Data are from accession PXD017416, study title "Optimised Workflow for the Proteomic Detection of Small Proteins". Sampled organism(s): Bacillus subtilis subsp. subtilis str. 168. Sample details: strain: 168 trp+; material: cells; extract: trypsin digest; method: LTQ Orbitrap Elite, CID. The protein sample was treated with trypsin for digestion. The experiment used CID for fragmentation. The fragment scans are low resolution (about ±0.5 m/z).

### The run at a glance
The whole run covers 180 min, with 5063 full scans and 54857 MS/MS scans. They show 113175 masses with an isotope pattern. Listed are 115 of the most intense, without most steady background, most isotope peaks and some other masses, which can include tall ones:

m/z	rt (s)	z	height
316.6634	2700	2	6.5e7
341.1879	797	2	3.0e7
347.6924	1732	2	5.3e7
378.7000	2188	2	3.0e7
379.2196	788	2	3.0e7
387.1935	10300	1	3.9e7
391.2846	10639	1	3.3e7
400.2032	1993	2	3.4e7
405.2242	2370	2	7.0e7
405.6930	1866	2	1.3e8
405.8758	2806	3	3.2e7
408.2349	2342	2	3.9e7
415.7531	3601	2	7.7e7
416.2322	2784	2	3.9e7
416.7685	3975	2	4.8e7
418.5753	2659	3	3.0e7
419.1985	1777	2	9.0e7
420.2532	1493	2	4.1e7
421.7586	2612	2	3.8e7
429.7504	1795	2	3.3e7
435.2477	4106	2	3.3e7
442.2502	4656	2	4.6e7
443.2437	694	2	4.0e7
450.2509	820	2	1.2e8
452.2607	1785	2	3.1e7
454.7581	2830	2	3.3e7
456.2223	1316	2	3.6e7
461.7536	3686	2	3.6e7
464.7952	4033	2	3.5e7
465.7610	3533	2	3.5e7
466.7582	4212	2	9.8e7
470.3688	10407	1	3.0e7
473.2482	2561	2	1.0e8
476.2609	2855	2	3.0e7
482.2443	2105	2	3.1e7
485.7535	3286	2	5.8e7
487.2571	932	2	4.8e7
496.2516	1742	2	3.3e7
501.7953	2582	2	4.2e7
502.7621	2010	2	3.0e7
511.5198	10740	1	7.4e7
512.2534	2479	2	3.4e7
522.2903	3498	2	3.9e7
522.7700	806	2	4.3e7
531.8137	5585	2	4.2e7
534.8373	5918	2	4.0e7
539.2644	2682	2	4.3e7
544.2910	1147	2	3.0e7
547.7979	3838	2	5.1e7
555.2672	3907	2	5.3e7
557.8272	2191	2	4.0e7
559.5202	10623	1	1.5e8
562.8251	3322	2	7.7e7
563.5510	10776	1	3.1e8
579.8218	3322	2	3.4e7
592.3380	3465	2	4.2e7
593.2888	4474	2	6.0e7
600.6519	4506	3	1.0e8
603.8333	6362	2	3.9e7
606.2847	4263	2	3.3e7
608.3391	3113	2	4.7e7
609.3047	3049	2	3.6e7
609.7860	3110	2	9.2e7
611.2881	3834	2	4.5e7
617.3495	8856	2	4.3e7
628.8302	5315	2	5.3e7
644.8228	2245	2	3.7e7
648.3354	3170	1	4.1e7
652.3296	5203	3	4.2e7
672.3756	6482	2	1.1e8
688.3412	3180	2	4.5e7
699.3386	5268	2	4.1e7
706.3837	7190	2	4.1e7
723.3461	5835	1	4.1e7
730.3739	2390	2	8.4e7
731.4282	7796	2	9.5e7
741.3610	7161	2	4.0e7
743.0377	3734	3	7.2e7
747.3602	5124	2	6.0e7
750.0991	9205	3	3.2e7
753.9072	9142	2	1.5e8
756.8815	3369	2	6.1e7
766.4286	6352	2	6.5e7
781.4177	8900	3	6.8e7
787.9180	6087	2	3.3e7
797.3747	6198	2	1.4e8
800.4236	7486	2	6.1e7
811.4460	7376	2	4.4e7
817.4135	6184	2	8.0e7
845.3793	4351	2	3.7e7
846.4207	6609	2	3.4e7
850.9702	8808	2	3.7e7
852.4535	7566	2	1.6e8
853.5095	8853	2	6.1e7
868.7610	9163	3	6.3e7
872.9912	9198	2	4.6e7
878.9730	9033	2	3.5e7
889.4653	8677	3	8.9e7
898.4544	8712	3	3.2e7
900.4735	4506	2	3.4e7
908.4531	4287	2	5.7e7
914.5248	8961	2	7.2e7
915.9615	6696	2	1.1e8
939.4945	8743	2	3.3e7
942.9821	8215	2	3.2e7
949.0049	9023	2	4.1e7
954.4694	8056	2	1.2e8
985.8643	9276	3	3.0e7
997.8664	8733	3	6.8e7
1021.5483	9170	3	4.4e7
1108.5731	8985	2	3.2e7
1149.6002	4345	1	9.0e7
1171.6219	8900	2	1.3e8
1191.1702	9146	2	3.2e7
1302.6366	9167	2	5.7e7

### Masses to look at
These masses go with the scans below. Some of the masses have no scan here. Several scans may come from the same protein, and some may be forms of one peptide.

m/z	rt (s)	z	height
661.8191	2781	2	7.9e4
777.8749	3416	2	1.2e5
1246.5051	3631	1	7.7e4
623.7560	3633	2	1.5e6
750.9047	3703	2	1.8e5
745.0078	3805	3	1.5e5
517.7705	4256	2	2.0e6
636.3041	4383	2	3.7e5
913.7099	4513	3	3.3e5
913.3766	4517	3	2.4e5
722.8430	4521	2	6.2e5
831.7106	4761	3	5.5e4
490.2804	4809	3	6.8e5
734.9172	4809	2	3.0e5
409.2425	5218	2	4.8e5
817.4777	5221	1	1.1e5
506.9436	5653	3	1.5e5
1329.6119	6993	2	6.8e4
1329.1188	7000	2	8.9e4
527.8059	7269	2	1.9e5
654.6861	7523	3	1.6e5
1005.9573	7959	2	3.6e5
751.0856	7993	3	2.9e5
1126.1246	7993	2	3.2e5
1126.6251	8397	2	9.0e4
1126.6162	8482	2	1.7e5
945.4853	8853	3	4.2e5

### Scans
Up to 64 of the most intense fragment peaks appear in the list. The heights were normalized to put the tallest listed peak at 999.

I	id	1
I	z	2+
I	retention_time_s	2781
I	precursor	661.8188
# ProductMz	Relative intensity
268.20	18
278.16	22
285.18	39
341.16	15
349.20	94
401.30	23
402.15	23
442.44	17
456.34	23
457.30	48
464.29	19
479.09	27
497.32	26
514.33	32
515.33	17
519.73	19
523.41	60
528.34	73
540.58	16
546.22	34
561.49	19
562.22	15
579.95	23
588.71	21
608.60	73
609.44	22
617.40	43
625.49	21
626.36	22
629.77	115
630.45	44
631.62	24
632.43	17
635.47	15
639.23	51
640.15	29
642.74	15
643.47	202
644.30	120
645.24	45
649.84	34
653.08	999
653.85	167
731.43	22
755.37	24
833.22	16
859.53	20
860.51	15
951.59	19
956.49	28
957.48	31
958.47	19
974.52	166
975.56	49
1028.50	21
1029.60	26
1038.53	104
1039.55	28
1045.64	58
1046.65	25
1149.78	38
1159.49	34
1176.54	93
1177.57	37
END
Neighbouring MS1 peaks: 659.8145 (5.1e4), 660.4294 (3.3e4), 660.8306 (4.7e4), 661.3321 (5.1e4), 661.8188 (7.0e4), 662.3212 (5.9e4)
Marked peaks:
278.16	y2 +MK
349.20	y3 +A
464.29	y4 +D
755.37	y6 +YQ
1038.53	y8 +PW
285.18	b2 +QR
731.43	b5 +PWY
859.53	b6 +Q
974.52	b7 +D
1045.64	b8 +A
1176.54	b9 +M
268.20	b2-NH3
956.49	b7-H2O
957.48	b7-NH3
1028.50	b8-NH3
1159.49	b9-NH3
653.08	parent-H2O++
958.47	b7-NH3 iso1
975.56	b7 iso1
1039.55	y8 iso1
1046.65	b8 iso1
Leading candidate: QRPWYQDAMK
Probability: 0.99
From: Methyl-accepting chemotaxis protein McpB (mcpB, P39215)

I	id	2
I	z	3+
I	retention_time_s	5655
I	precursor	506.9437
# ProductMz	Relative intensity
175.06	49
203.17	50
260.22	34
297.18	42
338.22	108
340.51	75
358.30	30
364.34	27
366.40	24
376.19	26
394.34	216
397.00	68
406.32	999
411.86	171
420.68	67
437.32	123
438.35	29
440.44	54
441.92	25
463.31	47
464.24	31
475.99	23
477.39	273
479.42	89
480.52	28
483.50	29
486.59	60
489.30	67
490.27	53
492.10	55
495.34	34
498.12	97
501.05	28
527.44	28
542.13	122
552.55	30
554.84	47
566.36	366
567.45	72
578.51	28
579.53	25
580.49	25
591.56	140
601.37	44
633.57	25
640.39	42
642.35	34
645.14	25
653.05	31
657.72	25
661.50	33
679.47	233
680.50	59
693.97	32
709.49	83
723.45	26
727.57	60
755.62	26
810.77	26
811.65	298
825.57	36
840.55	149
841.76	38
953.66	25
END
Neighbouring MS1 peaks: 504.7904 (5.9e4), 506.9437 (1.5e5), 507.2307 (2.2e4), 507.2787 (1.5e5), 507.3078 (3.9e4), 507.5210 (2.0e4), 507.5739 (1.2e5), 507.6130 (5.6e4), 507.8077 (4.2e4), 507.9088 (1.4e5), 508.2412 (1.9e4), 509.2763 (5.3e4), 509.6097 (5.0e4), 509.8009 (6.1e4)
Marked peaks:
338.22	y2 +YR
437.32	y3 +V
566.36	y4 +E
679.47	y5 +L
440.44	y7++ +SL
527.44	b5
640.39	b6 +I
727.57	b7 +S
364.34	b7++
840.55	b8 +L
953.66	b9 +L
477.39	b9++
542.13	b10++ +E
591.56	b11++ +V
394.34	b4-H2O
709.49	b7-H2O
411.86	b8-H2O++
438.35	y3 iso1
567.45	y4 iso1
680.50	y5 iso1
Leading candidate: KDPADISLLEVYR
Probability: 0.99
From: Putative HTH-type transcriptional regulator YwnA (ywnA, P71036)

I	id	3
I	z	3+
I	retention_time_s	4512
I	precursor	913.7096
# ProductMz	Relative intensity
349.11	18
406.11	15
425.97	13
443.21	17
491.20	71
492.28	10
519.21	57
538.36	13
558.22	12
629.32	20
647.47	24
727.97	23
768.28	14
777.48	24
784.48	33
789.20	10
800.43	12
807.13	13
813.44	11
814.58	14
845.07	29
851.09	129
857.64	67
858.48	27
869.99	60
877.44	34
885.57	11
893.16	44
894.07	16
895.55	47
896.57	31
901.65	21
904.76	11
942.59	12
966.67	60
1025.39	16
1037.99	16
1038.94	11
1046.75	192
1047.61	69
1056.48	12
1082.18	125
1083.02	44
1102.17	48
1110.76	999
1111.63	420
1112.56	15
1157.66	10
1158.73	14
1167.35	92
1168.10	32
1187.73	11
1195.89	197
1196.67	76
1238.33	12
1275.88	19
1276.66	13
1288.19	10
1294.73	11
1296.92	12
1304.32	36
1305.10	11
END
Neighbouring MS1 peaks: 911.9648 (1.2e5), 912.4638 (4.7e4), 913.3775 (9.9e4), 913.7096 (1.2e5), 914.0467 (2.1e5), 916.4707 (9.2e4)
Marked peaks:
727.97	y12++
777.48	y13++ +V
857.64	y14++ +C(+57.02)
893.16	y15++ +A
966.67	y16++ +F
1046.75	y17++ +C(+57.02)
1082.18	y18++ +A
1110.76	y19++ +G
1195.89	y21++ +GI
851.09	y22+++ +C(+57.02)
1304.32	y23++ +G
869.99	y23+++
519.21	b5
629.32	b7-H2O
491.20	a5
1167.35	y20++ or b11-H2O
Leading candidate: MGC(+57.02)GIGAC(+57.02)FAC(+57.02)VC(+57.02)HTNESETSYVK selected as M+1
Probability: 0.98
From: Dihydroorotate dehydrogenase B (NAD(+)), electron transfer subunit (pyrK, P25983)

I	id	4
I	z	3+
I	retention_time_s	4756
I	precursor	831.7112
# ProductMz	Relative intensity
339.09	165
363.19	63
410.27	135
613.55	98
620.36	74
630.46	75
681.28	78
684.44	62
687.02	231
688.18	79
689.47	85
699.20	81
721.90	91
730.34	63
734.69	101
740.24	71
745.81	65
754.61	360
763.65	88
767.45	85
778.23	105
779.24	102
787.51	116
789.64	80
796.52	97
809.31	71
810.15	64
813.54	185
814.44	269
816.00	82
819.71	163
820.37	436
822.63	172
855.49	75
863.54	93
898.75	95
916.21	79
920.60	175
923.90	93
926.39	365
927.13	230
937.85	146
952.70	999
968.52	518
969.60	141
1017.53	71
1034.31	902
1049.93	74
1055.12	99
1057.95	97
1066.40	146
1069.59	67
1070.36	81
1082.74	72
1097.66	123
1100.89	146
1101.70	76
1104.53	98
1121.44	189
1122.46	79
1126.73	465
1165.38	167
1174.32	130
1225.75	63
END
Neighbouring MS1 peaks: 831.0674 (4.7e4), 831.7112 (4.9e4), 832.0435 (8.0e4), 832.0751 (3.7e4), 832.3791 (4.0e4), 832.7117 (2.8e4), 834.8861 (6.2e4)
Marked peaks:
363.19	y3 +SEK
620.36	y5 +EQ
863.54	y7 +NE
920.60	y8 +G
1034.31	y9 +N
1121.44	y10 +S
699.20	y12++ +QF
763.65	y13++ +E
819.71	y14++ +I
968.52	b9
1097.66	b10 +E
1225.75	b11 +Q
613.55	b11++
687.02	b12++ +F
730.34	b13++ +S
787.51	b14++ +N
816.00	b15++ +G
937.85	b17++ +NE
1066.40	b19++ +EQ
1174.32	b21++ +SE
1017.53	y9-NH3
1104.53	y10-NH3
754.61	y13-H2O++
1069.59	a10
969.60	b9 iso1
1122.46	y10 iso1
Leading candidate: ATEHITMAIEQFSNGNEEQSEK
Probability: 0.99
From: Methyl-accepting chemotaxis protein McpB (mcpB, P39215)

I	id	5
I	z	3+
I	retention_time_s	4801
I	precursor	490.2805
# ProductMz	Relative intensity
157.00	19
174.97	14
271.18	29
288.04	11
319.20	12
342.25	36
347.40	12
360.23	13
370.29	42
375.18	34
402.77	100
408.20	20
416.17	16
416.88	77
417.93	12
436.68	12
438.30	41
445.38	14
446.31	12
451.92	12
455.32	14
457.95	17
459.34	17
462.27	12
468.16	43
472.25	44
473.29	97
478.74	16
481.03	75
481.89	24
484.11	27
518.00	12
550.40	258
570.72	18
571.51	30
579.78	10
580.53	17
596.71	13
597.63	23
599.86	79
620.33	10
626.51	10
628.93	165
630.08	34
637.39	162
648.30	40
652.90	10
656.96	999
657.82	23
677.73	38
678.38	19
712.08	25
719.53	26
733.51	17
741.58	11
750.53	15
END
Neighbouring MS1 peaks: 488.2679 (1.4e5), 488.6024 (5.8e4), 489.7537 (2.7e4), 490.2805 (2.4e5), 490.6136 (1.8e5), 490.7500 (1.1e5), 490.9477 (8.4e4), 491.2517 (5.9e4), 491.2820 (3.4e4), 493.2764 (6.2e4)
Marked peaks:
637.39	y6
550.40	y10++
599.86	y11++ +V
656.96	y12++ +N
271.18	b3 +GVN
370.29	b4 +V
719.53	b7 +IHV
Leading candidate: GVNVIHVLGFQSAK
Probability: 0.99
From: Dihydroorotate dehydrogenase B (NAD(+)), electron transfer subunit (pyrK, P25983)

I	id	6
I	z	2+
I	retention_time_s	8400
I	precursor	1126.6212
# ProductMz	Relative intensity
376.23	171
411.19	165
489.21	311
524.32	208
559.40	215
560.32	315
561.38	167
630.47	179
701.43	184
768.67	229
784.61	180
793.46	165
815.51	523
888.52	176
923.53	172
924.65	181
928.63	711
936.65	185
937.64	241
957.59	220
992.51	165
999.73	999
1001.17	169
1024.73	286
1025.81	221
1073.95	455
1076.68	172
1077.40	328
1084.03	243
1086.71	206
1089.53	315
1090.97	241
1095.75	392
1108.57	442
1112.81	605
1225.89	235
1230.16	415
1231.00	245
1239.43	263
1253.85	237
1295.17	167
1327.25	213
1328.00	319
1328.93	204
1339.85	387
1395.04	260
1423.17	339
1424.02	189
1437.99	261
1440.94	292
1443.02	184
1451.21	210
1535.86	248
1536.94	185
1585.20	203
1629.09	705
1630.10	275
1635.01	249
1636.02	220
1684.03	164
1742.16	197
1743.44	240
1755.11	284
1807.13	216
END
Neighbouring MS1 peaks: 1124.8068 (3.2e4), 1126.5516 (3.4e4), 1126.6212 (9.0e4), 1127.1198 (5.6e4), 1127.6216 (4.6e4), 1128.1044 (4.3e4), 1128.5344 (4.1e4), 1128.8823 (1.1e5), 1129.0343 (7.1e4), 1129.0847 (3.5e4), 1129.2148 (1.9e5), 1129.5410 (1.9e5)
Marked peaks:
559.40	y5
630.47	y6 +A
701.43	y7 +A
815.51	y8 +N
928.63	y9 +L
999.73	y10 +A
1112.81	y11 +L
1225.89	y12 +L
1339.85	y13 +N
1440.94	y14 +T
1684.03	y16 +DQ
1755.11	y17 +A
1077.40	y21++
1253.85	b12
1437.99	b14 +AL
1807.13	b18
1095.75	y11-NH3
784.61	a8
Leading candidate: VIN(+0.98)GIADQTNLLALNAAIEAAR
Probability: 0.90
From: Methyl-accepting chemotaxis protein McpB (mcpB, P39215) (or a close relative)

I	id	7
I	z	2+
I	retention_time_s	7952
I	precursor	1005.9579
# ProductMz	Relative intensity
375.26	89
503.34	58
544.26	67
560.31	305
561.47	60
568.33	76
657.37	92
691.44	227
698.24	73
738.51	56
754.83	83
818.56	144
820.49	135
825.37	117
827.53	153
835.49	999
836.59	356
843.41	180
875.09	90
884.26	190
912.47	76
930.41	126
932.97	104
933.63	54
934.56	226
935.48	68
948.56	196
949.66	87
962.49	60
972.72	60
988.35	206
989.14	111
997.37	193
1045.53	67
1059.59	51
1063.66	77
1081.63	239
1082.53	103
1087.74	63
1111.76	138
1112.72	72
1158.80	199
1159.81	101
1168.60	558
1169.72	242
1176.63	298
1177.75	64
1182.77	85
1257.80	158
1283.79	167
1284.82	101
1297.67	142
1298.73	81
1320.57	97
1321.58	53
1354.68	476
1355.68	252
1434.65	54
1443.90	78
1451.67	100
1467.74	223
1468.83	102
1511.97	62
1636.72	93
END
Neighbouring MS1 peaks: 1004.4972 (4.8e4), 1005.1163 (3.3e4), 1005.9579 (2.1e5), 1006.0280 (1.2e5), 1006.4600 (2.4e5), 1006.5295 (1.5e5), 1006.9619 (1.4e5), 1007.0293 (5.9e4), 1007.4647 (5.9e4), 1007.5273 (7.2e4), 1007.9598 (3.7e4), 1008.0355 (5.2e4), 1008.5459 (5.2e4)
Marked peaks:
375.26	y3 +SLR
503.34	y4 +Q
560.31	y5 +G
691.44	y6 +M
820.49	y7 +E
934.56	y8 +N
1081.63	y9 +F
1168.60	y10 +S
1297.67	y11 +E
1354.68	y12 +G
1467.74	y13 +L
827.53	y15++ +GE
884.26	y16++ +L
948.56	y17++ +E
544.26	b5
657.37	b6 +L
843.41	b8 +GE
930.41	b9 +S
1320.57	b12 +FNE
1451.67	b13 +M
1636.72	b15 +GQ
1063.66	y9-H2O
818.56	y15-H2O++
875.09	y16-H2O++
825.37	b8-H2O
912.47	b9-H2O
1059.59	b10-H2O
1434.65	b13-NH3
561.47	y5 iso1
935.48	y8 iso1
1082.53	y9 iso1
1169.72	y10 iso1
1298.73	y11 iso1
1321.58	b12 iso1
1355.68	y12 iso1
1468.83	y13 iso1
Leading candidate: DELGELGESFNEMGQSLR
Probability: 0.99
From: Methyl-accepting chemotaxis protein McpB (mcpB, P39215)

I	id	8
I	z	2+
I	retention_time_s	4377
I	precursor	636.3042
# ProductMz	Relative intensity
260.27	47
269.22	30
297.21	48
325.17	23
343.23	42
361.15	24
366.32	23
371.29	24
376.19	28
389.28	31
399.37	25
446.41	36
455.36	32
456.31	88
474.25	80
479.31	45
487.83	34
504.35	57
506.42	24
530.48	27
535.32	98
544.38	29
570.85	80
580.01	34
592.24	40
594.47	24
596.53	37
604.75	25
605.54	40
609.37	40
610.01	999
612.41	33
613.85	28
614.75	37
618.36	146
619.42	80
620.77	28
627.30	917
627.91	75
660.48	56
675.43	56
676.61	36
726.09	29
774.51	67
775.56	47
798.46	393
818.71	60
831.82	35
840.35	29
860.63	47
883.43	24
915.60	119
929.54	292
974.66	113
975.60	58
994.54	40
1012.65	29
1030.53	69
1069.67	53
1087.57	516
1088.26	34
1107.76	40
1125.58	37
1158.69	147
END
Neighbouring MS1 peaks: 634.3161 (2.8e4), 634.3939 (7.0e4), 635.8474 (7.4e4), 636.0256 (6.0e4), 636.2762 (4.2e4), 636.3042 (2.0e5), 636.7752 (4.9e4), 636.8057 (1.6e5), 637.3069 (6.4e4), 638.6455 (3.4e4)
Marked peaks:
260.27	y2 +IK
389.28	y3 +E
504.35	y4 +D
798.46	y6 +YM
929.54	y7 +M
1030.53	y8 +T
1087.57	y9 +G
1158.69	y10 +A
343.23	b4
474.25	b5 +M
883.43	b8 +YMD
1125.58	b10 +EI
371.29	y3-H2O
618.36	y5-NH3
535.32	y9-H2O++
570.85	y10-H2O++
325.17	b4-H2O
456.31	b5-H2O
994.54	b9-H2O
609.37	a6
627.30	parent-H2O++
Leading candidate: IAGTMYMDEIK
Probability: 0.99
From: Methyl-accepting chemotaxis protein McpB (mcpB, P39215)

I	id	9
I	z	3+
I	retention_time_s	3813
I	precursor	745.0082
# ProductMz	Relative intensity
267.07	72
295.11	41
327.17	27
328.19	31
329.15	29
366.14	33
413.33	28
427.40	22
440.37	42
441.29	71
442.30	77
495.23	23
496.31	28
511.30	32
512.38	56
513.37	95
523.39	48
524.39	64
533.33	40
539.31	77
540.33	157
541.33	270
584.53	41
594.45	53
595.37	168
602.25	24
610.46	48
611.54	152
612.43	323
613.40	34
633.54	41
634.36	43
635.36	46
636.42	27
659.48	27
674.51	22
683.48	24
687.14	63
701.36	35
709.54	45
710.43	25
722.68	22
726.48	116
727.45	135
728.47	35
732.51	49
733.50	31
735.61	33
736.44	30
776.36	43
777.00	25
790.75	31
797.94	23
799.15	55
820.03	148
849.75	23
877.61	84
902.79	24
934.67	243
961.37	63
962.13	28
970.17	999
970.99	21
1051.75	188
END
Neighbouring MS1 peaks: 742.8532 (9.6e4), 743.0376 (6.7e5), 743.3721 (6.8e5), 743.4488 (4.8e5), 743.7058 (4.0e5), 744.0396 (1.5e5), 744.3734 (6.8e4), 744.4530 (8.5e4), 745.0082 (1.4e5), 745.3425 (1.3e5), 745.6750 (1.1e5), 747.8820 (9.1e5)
Marked peaks:
683.48	y11++
776.36	y13++ +GE
820.03	y14++ +S
877.61	y15++ +D
934.67	y16++ +N
970.17	y17++ +A
1051.75	y18++ +Y
295.11	b2 +MY
366.14	b3 +A
595.37	b5 +ND
541.33	y14-H2O+++ or y14-NH3+++
Leading candidate: MYANDSGELQYTLNNEDKK
Probability: 0.99
From: Methyl-accepting chemotaxis protein McpB (mcpB, P39215)

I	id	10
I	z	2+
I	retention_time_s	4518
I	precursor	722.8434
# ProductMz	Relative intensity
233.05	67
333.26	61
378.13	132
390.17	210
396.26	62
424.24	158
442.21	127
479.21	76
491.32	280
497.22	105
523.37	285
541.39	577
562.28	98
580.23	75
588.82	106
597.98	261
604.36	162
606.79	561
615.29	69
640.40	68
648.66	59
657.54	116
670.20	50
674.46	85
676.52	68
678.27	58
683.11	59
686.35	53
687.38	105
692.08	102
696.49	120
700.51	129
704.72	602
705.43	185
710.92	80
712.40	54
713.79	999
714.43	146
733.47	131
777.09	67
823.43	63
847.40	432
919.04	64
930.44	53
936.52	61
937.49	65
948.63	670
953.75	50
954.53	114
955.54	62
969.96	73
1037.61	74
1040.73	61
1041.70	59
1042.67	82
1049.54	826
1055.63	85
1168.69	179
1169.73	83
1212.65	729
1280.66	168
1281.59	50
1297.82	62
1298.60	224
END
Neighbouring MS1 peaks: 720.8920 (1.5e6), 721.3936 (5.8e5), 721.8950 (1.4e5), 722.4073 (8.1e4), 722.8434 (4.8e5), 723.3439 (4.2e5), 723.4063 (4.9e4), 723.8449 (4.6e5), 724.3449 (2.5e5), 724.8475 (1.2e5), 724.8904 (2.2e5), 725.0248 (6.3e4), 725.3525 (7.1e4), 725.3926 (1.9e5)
Marked peaks:
333.26	y2 +WK
390.17	y3 +G
491.32	y4 +T
604.36	y5 +L
733.47	y6 +E
847.40	y7 +N
424.24	y7++
948.63	y8 +T
1049.54	y9 +T
1212.65	y10 +Y
606.79	y10++
657.54	y11++ +T
233.05	b2 +MT
396.26	b3 +Y
497.22	b4 +T
712.40	b6 +TN
954.53	b8 +EL
1055.63	b9 +T
1298.60	b11 +GW
930.44	y8-H2O
597.98	y10-H2O++
378.13	b3-H2O
479.21	b4-H2O
580.23	b5-H2O
823.43	b7-H2O
936.52	b8-H2O
937.49	b8-NH3
1037.61	b9-H2O
1280.66	b11-H2O
713.79	parent-H2O++
955.54	b8 iso1
Leading candidate: MTYTTNELTGWK
Probability: 0.99
From: Methyl-accepting chemotaxis protein McpB (mcpB, P39215)

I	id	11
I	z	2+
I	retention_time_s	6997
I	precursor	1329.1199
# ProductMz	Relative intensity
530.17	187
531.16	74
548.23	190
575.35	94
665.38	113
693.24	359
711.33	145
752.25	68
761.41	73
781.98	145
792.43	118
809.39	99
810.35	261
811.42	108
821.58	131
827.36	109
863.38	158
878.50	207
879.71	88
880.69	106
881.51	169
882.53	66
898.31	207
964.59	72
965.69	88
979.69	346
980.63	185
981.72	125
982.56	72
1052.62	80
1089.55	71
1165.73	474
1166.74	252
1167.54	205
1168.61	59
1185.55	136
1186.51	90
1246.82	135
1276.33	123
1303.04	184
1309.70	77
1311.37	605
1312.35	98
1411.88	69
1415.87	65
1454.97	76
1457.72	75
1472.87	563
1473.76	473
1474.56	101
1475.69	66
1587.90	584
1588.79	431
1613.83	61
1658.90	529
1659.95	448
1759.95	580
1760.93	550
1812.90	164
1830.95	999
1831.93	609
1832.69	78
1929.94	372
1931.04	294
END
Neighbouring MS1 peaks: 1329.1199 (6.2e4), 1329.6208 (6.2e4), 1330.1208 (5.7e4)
Marked peaks:
575.35	y5
821.58	y7 +FV
878.50	y8 +G
979.69	y9 +T
1165.73	y11 +GE
1415.87	y13 +SY
1472.87	y14 +G
1587.90	y15 +D
1658.90	y16 +A
1759.95	y17 +T
880.69	y17++
1830.95	y18 +A
1929.94	y19 +V
965.69	y19++
827.36	b7
1185.55	b11
1812.90	y18-H2O
548.23	b5-NH3
711.33	b6-NH3
809.39	b7-H2O
810.35	b7-NH3
881.51	b8-NH3
1052.62	b10-H2O
811.42	b7-NH3 iso1
882.53	b8-NH3 iso1
980.63	y9 iso1
1166.74	y11 iso1
1186.51	b11 iso1
1473.76	y14 iso1
1588.79	y15 iso1
1659.95	y16 iso1
1760.93	y17 iso1
1831.93	y18 iso1
1931.04	y19 iso1
Leading candidate: QYGDTYVATADGSYGETGFVTDVIK
Probability: 0.99
From: Dihydroorotate dehydrogenase B (NAD(+)), electron transfer subunit (pyrK, P25983)

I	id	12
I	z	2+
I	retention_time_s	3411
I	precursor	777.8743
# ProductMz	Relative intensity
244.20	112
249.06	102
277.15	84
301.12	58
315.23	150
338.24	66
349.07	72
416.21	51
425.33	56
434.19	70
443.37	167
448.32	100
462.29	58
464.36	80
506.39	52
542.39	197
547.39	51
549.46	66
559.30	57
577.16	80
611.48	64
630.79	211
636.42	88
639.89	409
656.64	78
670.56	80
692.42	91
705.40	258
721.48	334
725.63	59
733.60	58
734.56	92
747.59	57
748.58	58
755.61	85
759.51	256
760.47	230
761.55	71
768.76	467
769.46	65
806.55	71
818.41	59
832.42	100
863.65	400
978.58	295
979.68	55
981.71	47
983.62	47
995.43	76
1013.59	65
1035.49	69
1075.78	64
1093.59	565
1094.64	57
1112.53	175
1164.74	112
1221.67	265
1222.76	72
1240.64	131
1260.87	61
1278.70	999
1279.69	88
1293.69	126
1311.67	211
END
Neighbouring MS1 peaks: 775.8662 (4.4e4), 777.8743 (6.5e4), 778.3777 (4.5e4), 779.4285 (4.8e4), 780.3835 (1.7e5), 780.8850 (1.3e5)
Marked peaks:
244.20	y2 +PK
315.23	y3 +A
443.37	y4 +Q
542.39	y5 +V
705.40	y6 +Y
806.55	y7 +T
863.65	y8 +G
978.58	y9 +N(+0.98)
1093.59	y10 +D
547.39	y10++
1164.74	y11 +A
1221.67	y12 +G
611.48	y12++
1278.70	y13 +G
639.89	y13++
721.48	y14++ +Y
277.15	b2 +IY
462.29	b5 +GGA
692.42	b7 +DN(+0.98)
1013.59	b10 +GTY
1112.53	b11 +V
1240.64	b12 +Q
1311.67	b13 +A
425.33	y4-H2O
559.30	b6-H2O
832.42	b9-H2O
995.43	b10-H2O
1293.69	b13-H2O
549.46	a6
768.76	parent-H2O++
979.68	y9 iso1
1279.69	y13 iso1
Leading candidate: IYGGADN(+0.98)GTYVQAPK
Probability: 0.99
From: Methyl-accepting chemotaxis protein McpB (mcpB, P39215)

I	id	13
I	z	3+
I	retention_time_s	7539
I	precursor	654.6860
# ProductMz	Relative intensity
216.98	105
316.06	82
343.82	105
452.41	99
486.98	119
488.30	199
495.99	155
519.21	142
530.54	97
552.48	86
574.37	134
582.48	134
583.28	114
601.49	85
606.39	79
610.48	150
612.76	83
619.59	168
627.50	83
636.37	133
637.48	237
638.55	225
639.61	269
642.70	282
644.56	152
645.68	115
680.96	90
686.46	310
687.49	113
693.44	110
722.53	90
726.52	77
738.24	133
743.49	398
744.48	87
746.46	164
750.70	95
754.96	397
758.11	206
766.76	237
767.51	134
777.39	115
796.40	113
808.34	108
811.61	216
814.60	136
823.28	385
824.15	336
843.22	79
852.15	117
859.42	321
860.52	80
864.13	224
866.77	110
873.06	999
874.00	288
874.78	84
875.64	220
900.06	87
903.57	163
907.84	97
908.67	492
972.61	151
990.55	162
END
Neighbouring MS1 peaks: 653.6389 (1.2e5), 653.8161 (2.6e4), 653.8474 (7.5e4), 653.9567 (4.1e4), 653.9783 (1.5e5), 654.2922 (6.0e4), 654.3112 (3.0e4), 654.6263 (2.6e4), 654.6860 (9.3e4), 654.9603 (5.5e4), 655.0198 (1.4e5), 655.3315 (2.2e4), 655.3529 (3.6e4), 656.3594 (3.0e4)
Marked peaks:
488.30	y4
686.46	y6 +PT
743.49	y7 +G
903.57	y8 +C(+57.02)
452.41	y8++
990.55	y9 +S
495.99	y9++
552.48	y10++ +L
796.40	y14++
746.46	b6
859.42	b7 +L
972.61	b8 +L
530.54	b9++ +S
610.48	b10++ +C(+57.02)
738.24	b13++ +GPT
908.67	b16++ +PML
726.52	y7-NH3
601.49	b10-H2O++
843.22	b15-H2O++
486.98	b8++ or y9-H2O++
852.15	b15++ or y15-H2O++
744.48	y7 iso1
860.52	b7 iso1
Leading candidate: KLEFDILLSC(+57.02)GPTPMLK
Probability: 0.99
From: Dihydroorotate dehydrogenase B (NAD(+)), electron transfer subunit (pyrK, P25983)

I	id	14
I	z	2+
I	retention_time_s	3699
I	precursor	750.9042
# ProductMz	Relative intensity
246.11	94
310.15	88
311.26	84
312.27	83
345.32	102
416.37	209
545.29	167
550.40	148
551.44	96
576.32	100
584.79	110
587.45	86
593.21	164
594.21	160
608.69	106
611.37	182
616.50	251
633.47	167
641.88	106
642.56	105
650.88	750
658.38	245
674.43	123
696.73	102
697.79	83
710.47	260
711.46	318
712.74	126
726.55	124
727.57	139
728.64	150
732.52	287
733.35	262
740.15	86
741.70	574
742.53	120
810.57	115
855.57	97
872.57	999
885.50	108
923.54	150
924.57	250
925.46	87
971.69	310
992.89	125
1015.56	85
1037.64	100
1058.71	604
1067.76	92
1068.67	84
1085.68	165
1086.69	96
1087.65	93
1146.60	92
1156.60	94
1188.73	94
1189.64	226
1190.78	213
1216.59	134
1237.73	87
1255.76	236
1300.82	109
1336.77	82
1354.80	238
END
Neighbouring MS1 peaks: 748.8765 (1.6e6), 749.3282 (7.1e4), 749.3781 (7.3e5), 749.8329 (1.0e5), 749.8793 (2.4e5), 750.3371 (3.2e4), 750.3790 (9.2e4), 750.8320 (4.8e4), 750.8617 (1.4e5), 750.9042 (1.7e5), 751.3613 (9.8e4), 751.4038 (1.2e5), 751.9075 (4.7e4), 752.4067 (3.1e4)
Marked peaks:
345.32	y3 +VVK
416.37	y4 +A
545.29	y5 +E
616.50	y6 +A
872.57	y8 +QQ
971.69	y9 +V
1058.71	y10 +S
1300.82	y12 +NQ
650.88	y12++
885.50	b8
1085.68	b10 +AE
1156.60	b11 +A
1255.76	b12 +V
1354.80	b13 +V
726.55	y7-H2O
855.57	y8-NH3
611.37	b6-H2O
1237.73	b12-H2O
1336.77	b13-H2O
741.70	parent-H2O++
1086.69	b10 iso1
Leading candidate: SINQSVQQAEAVVK
Probability: 0.99
From: Methyl-accepting chemotaxis protein McpB (mcpB, P39215)

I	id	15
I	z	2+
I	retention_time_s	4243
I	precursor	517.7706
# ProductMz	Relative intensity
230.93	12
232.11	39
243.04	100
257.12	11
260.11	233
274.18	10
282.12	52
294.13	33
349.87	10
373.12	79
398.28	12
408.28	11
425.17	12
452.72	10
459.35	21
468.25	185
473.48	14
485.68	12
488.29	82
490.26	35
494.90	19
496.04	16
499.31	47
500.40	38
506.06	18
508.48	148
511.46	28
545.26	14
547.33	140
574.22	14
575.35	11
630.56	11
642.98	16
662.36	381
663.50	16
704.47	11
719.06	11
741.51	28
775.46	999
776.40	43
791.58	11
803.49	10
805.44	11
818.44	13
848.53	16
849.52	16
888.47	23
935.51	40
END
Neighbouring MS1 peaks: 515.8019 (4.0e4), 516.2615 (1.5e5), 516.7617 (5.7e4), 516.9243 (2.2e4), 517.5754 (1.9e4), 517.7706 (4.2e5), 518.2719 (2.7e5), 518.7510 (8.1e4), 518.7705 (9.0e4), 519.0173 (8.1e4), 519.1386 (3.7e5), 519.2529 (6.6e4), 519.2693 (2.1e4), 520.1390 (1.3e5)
Marked peaks:
294.13	y2 +FK
490.26	y4 +PV
547.33	y5 +G
662.36	y6 +D
775.46	y7 +L
935.51	y8 +C(+57.02)
468.25	y8++
260.11	b2 +VC(+57.02)
373.12	b3 +L
488.29	b4 +D
741.51	b7 +GPV
888.47	b8 +F
459.35	y8-H2O++
243.04	b2-NH3
232.11	a2
508.48	parent-H2O++
663.50	y6 iso1
776.40	y7 iso1
Leading candidate: VC(+57.02)LDGPVFK
Probability: 0.99
From: Dihydroorotate dehydrogenase B (NAD(+)), electron transfer subunit (pyrK, P25983)

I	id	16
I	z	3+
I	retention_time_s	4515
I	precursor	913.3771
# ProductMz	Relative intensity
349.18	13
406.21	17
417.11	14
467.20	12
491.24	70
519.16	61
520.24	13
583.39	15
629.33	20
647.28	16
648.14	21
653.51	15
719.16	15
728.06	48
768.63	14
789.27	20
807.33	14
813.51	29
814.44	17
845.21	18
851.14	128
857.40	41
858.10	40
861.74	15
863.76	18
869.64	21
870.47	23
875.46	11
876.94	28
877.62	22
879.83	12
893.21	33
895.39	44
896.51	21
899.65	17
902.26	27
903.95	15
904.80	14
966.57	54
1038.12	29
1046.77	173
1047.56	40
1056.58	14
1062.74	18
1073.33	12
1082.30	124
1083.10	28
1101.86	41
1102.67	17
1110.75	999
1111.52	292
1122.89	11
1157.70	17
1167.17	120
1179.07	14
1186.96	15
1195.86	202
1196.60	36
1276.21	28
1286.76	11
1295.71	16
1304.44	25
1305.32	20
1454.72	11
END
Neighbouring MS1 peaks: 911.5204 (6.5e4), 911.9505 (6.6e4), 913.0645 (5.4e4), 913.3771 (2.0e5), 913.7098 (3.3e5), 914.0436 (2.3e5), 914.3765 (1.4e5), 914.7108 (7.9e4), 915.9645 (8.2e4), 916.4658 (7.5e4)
Marked peaks:
813.51	y7
648.14	y11++
728.06	y12++ +C(+57.02)
857.40	y14++ +C(+57.02)V
893.21	y15++ +A
966.57	y16++ +F
1046.77	y17++ +C(+57.02)
1082.30	y18++ +A
1110.75	y19++ +G
1167.17	y20++ +I
1195.86	y21++ +G
851.14	y22+++ +C(+57.02)
519.16	b5
491.24	a5
520.24	b5 iso1
814.44	y7 iso1
Leading candidate: MGC(+57.02)GIGAC(+57.02)FAC(+57.02)VC(+57.02)HTNESETSYVK
Probability: 0.99
From: Dihydroorotate dehydrogenase B (NAD(+)), electron transfer subunit (pyrK, P25983)

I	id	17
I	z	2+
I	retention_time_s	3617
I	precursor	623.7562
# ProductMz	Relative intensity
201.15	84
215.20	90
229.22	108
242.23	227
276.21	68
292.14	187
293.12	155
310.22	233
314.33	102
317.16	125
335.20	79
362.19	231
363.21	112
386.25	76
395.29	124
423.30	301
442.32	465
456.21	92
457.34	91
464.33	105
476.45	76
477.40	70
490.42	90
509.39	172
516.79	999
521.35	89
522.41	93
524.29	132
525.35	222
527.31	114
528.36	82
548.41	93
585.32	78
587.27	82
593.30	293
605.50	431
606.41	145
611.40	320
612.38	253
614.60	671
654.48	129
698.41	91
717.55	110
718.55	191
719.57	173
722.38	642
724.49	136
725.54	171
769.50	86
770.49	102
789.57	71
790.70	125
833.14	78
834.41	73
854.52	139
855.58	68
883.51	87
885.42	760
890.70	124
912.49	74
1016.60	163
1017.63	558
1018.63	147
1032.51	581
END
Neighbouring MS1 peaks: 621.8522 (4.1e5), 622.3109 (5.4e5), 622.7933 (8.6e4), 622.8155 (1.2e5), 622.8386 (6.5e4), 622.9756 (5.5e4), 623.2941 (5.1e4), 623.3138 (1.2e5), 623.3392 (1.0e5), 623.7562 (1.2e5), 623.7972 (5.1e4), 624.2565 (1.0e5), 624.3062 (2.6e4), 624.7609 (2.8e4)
Marked peaks:
335.20	y2 +C(+57.02)R
464.33	y3 +E
593.30	y4 +E
722.38	y5 +E
885.42	y6 +Y
1032.51	y7 +F
516.79	y7++
215.20	b2 +DV
362.19	b3 +F
525.35	b4 +Y
654.48	b5 +E
912.49	b7 +EE
317.16	y2-H2O
614.60	parent-H2O++
Leading candidate: DVFYEEEC(+57.02)R
Probability: 0.99
From: Dihydroorotate dehydrogenase B (NAD(+)), electron transfer subunit (pyrK, P25983)

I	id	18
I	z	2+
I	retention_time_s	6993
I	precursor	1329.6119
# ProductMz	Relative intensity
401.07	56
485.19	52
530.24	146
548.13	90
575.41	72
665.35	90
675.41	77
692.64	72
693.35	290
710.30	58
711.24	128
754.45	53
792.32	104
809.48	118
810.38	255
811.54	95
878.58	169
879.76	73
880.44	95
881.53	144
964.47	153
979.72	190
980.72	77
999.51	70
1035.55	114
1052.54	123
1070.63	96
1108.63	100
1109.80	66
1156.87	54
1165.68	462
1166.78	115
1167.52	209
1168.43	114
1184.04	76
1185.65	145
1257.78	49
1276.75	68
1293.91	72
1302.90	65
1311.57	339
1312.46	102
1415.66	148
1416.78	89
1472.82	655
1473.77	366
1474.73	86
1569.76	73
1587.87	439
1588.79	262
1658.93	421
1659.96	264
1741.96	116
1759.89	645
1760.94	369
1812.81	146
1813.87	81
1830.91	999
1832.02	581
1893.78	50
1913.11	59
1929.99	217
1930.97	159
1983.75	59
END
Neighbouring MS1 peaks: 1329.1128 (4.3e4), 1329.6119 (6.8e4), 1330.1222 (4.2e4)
Marked peaks:
575.41	y5
878.58	y8 +GFV
979.72	y9 +T
1108.63	y10 +E
1165.68	y11 +G
1415.66	y13 +SY
1472.82	y14 +G
1587.87	y15 +D
1658.93	y16 +A
1759.89	y17 +T
1830.91	y18 +A
1929.99	y19 +V
999.51	b9
1070.63	b10 +A
1185.65	b11 +D
1569.76	y15-H2O
1741.96	y17-H2O
1913.11	y19-NH3
548.13	b5-NH3
710.30	b6-H2O
711.24	b6-NH3
809.48	b7-H2O
810.38	b7-NH3
880.44	b8-H2O
881.53	b8-NH3
1052.54	b10-H2O
1167.52	b11-H2O
1311.57	b13-H2O
811.54	b7-NH3 iso1
879.76	y8 iso1
980.72	y9 iso1
1109.80	y10 iso1
1166.78	y11 iso1
1168.43	b11-H2O iso1
1312.46	b13-H2O iso1
1416.78	y13 iso1
1473.77	y14 iso1
1588.79	y15 iso1
1659.96	y16 iso1
1760.94	y17 iso1
1832.02	y18 iso1
1930.97	y19 iso1
Leading candidate: QYGDTYVATADGSYGETGFVTDVIK selected as M+1
Probability: 0.99
From: Dihydroorotate dehydrogenase B (NAD(+)), electron transfer subunit (pyrK, P25983)

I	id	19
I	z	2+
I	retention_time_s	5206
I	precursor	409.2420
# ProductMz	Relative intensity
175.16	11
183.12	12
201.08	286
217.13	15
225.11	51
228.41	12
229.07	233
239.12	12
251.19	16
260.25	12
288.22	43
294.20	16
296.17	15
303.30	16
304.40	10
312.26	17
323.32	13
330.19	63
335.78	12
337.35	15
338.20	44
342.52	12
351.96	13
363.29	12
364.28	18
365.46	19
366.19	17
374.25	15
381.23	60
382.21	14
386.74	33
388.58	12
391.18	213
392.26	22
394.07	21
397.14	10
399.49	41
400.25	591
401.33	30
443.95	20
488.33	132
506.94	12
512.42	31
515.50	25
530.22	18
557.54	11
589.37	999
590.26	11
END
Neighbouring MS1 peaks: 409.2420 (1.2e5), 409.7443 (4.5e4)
Marked peaks:
288.22	y2 +LR
401.33	y3 +I
488.33	y4 +S
589.37	y5 +T
229.07	b2 +DI
330.19	b3 +T
512.42	b5-H2O
201.08	a2
400.25	parent-H2O++
590.26	y5 iso1
Leading candidate: DITSILR
Probability: 0.99
From: Methyl-accepting chemotaxis protein McpB (mcpB, P39215)

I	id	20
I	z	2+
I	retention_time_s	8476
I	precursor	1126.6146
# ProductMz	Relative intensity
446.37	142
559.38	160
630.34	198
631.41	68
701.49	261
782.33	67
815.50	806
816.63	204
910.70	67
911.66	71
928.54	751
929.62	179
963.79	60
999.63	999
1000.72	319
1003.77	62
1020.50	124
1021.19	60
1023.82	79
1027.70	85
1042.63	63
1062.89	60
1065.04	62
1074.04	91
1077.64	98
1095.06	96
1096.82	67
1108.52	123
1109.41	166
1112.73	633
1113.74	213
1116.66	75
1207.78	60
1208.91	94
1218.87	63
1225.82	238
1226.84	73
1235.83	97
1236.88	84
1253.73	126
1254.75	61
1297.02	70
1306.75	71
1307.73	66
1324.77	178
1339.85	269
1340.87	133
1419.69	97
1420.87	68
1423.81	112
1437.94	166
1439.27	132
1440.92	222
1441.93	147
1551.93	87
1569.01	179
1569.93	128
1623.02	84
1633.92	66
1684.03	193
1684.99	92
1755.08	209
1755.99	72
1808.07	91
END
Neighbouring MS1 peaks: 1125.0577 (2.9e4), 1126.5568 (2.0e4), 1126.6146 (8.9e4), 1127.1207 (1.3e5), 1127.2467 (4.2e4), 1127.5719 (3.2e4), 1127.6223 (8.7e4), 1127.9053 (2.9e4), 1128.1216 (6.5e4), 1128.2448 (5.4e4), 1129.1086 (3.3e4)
Same precursor as scan 6. The peaks in common include scan 6's y9, y10, y11, y12, y13, y14, y16 and y17.
Marked peaks:
446.37	y4
559.38	y5 +I
630.34	y6 +A
701.49	y7 +A
815.50	y8 +N
928.54	y9 +L
999.63	y10 +A
1112.73	y11 +L
1225.82	y12 +L
1339.85	y13 +N
1440.92	y14 +T
1569.01	y15 +Q
1684.03	y16 +D
1755.08	y17 +A
1027.70	b10
1253.73	b12 +LL
1324.77	b13 +A
1437.94	b14 +L
1551.93	b15 +N
1623.02	b16 +A
910.70	y9-H2O
911.66	y9-NH3
1207.78	y12-H2O
1423.81	y14-NH3
1235.83	b12-H2O
1306.75	b13-H2O
631.41	y6 iso1
816.63	y8 iso1
929.62	y9 iso1
1000.72	y10 iso1
1113.74	y11 iso1
1226.84	y12 iso1
1236.88	b12-H2O iso1
1254.75	b12 iso1
1340.87	y13 iso1
1441.93	y14 iso1
1569.93	y15 iso1
1684.99	y16 iso1
1755.99	y17 iso1
Leading candidate: VIN(+0.98)GIADQTNLLALNAAIEAAR
Probability: 0.70
Competing matches: VINGIADQTN(+0.98)LLALNAAIEAAR - 0.15; VINGIADQ(+0.98)TNLLALNAAIEAAR - 0.05
From: Methyl-accepting chemotaxis protein McpB (mcpB, P39215) (or a close relative)

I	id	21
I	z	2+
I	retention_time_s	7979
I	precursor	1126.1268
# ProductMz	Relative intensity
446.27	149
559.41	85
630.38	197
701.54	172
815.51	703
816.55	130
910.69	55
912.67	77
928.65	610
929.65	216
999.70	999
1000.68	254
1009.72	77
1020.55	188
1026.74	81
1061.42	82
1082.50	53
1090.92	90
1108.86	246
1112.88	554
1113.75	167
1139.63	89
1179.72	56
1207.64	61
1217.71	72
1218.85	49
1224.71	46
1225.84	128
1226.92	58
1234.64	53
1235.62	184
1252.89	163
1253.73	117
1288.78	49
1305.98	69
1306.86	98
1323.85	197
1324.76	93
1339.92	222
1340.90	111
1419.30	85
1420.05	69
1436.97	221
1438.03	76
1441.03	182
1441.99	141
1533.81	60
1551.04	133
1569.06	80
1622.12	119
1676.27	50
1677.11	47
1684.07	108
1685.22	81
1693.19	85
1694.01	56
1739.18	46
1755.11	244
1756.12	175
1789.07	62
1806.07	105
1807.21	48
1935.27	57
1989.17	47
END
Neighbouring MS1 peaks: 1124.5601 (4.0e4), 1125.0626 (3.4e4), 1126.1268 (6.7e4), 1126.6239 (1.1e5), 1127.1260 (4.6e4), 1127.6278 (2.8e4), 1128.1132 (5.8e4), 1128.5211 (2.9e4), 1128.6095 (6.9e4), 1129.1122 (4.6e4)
Against scan 6, the neutral mass is about 0.99 Da lighter. Shared peaks include scan 6's y9, y10, y11, y12, y13, y14, y16 and y17.
Marked peaks:
446.27	y4
559.41	y5 +I
630.38	y6 +A
701.54	y7 +A
815.51	y8 +N
928.65	y9 +L
999.70	y10 +A
1112.88	y11 +L
1225.84	y12 +L
1339.92	y13 +N
1441.03	y14 +T
1569.06	y15 +Q
1684.07	y16 +D
1755.11	y17 +A
912.67	b9
1026.74	b10 +N
1139.63	b11 +L
1252.89	b12 +L
1323.85	b13 +A
1436.97	b14 +L
1551.04	b15 +N
1622.12	b16 +A
1693.19	b17 +A
1806.07	b18 +I
1935.27	b19 +E
910.69	y9-H2O
1009.72	b10-NH3
1305.98	b13-H2O
1306.86	b13-NH3
1789.07	b18-NH3
1989.17	b20-NH3
816.55	y8 iso1
929.65	y9 iso1
1000.68	y10 iso1
1113.75	y11 iso1
1226.92	y12 iso1
1253.73	b12 iso1
1324.76	b13 iso1
1340.90	y13 iso1
1438.03	b14 iso1
1441.99	y14 iso1
1685.22	y16 iso1
1694.01	b17 iso1
1756.12	y17 iso1
1807.21	b18 iso1
Leading candidate: VINGIADQTNLLALNAAIEAAR
Probability: 0.99
From: Methyl-accepting chemotaxis protein McpB (mcpB, P39215) (or a close relative)

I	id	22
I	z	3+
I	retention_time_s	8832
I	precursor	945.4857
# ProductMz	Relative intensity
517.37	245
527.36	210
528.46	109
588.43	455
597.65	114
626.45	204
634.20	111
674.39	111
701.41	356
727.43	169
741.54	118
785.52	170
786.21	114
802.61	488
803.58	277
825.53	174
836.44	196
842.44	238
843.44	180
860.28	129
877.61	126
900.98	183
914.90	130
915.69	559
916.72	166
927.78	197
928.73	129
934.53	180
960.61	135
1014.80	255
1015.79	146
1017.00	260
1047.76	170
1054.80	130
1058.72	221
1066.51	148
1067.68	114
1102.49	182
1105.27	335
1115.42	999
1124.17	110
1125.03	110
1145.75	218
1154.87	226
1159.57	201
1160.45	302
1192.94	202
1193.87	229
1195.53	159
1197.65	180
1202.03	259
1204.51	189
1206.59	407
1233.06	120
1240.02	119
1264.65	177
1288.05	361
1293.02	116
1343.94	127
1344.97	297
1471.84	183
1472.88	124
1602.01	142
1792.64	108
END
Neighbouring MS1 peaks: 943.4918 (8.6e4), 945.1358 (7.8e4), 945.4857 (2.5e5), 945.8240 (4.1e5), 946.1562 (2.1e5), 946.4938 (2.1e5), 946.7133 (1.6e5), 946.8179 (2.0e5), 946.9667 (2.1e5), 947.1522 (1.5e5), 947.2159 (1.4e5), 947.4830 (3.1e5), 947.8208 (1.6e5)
Marked peaks:
517.37	y4
588.43	y5 +A
701.41	y6 +I
802.61	y7 +T
915.69	y8 +I
1014.80	y9 +V
1145.75	y10 +M
1054.80	y20++
1105.27	y21++ +T
1154.87	y22++ +V
1204.51	y23++ +V
527.36	b6
626.45	b7 +V
727.43	b8 +T
842.44	b9 +D
1102.49	b11 +PY
1343.94	b14 +VAA
960.61	b20++
1017.00	b21++ +I
1124.17	b23++ +TI
1159.57	b24++ +A
1288.05	b26++ +QE
785.52	y7-NH3
1058.72	b22-H2O++
1115.42	b23-H2O++
1344.97	b27++ or y26-H2O++
803.58	y7 iso1
916.72	y8 iso1
1015.79	y9 iso1
Leading candidate: AGGEIVVTDPYVAASDGSMVITIAQELK
Probability: 0.99
From: Methyl-accepting chemotaxis protein McpB (mcpB, P39215)

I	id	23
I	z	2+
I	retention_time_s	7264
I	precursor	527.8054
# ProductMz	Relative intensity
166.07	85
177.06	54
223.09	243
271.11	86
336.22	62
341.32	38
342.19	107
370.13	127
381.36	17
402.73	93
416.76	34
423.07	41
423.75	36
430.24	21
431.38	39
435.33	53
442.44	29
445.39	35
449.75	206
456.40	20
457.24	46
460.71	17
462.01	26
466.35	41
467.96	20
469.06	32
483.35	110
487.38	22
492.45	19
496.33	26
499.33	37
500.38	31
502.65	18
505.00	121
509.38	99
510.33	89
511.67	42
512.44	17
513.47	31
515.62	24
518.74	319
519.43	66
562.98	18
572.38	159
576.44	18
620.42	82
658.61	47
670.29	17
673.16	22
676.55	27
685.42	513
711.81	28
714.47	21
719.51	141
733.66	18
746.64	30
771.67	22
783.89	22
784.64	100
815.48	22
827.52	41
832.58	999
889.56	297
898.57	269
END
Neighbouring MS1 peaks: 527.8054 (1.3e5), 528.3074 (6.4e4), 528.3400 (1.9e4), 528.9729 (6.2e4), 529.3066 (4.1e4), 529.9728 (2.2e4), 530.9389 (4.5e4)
Compared with scan 5, this peptide measures about 414.22 Da lighter. Shared peaks include that scan's b3, b4 and b7. Moved by the same mass, divided by the ion's charge: scan 5's y6 to 223.09 (y2 here), y12++ to 449.75 (y8++ here).
Marked peaks:
166.07	y1 +F
223.09	y2 +G
336.22	y3 +L
435.33	y4 +V
572.38	y5 +H
685.42	y6 +I
784.64	y7 +V
898.57	y8 +N
449.75	y8++
499.33	y9++ +V
271.11	b3 +GVN
370.13	b4 +V
483.35	b5 +I
620.42	b6 +H
719.51	b7 +V
832.58	b8 +L
889.56	b9 +G
466.35	b5-NH3
815.48	b8-NH3
342.19	a4
518.74	parent-H2O++
Leading candidate: GVNVIHVLGF
Probability: 0.99
From: Dihydroorotate dehydrogenase B (NAD(+)), electron transfer subunit (pyrK, P25983)

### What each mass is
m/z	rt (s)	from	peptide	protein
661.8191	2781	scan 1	QRPWYQDAMK	mcpB
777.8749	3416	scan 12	IYGGADN(+0.98)GTYVQAPK	mcpB
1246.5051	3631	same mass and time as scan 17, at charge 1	DVFYEEEC(+57.02)R	pyrK
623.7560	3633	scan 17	DVFYEEEC(+57.02)R	pyrK
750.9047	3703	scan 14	SINQSVQQAEAVVK	mcpB
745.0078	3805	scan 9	MYANDSGELQYTLNNEDKK	mcpB
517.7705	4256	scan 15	VC(+57.02)LDGPVFK	pyrK
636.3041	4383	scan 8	IAGTMYMDEIK	mcpB
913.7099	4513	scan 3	MGC(+57.02)GIGAC(+57.02)FAC(+57.02)VC(+57.02)HTNESETSYVK selected as M+1	pyrK
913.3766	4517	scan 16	MGC(+57.02)GIGAC(+57.02)FAC(+57.02)VC(+57.02)HTNESETSYVK	pyrK
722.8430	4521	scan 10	MTYTTNELTGWK	mcpB
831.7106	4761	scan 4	ATEHITMAIEQFSNGNEEQSEK	mcpB
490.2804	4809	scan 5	GVNVIHVLGFQSAK	pyrK
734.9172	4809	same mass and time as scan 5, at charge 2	GVNVIHVLGFQSAK	pyrK
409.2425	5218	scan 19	DITSILR	mcpB
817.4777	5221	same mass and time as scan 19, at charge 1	DITSILR	mcpB
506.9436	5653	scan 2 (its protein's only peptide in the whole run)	KDPADISLLEVYR	ywnA (rests on one peptide)
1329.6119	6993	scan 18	QYGDTYVATADGSYGETGFVTDVIK selected as M+1	pyrK
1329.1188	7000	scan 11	QYGDTYVATADGSYGETGFVTDVIK	pyrK
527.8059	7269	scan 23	GVNVIHVLGF	pyrK
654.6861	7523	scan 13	KLEFDILLSC(+57.02)GPTPMLK	pyrK
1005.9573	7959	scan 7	DELGELGESFNEMGQSLR	mcpB
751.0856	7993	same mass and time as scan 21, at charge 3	VINGIADQTNLLALNAAIEAAR	mcpB (or a close relative)
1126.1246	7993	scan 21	VINGIADQTNLLALNAAIEAAR	mcpB (or a close relative)
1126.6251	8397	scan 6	VIN(+0.98)GIADQTNLLALNAAIEAAR	mcpB (or a close relative)
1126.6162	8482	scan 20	VIN(+0.98)GIADQTNLLALNAAIEAAR (site uncertain)	mcpB (or a close relative)
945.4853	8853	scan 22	AGGEIVVTDPYVAASDGSMVITIAQELK	mcpB

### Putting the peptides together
- Scans 1, 4, 6, 7, 8, 9, 10, 12, 14, 19, 20, 21 and 22: 11 peptides of Methyl-accepting chemotaxis protein McpB (mcpB, P39215). These scans cover residues 112-126, 137-174, 233-274, 335-352, 382-403, 455-468 and 476-504 of its 662 residues. 1 of the peptides could also come from a close relative.
- Scans 3, 5, 11, 13, 15, 16, 17, 18 and 23: 7 peptides of Dihydroorotate dehydrogenase B (NAD(+)), electron transfer subunit (pyrK, P25983). These scans cover residues 133-180, 183-199 and 218-250 of its 256 residues.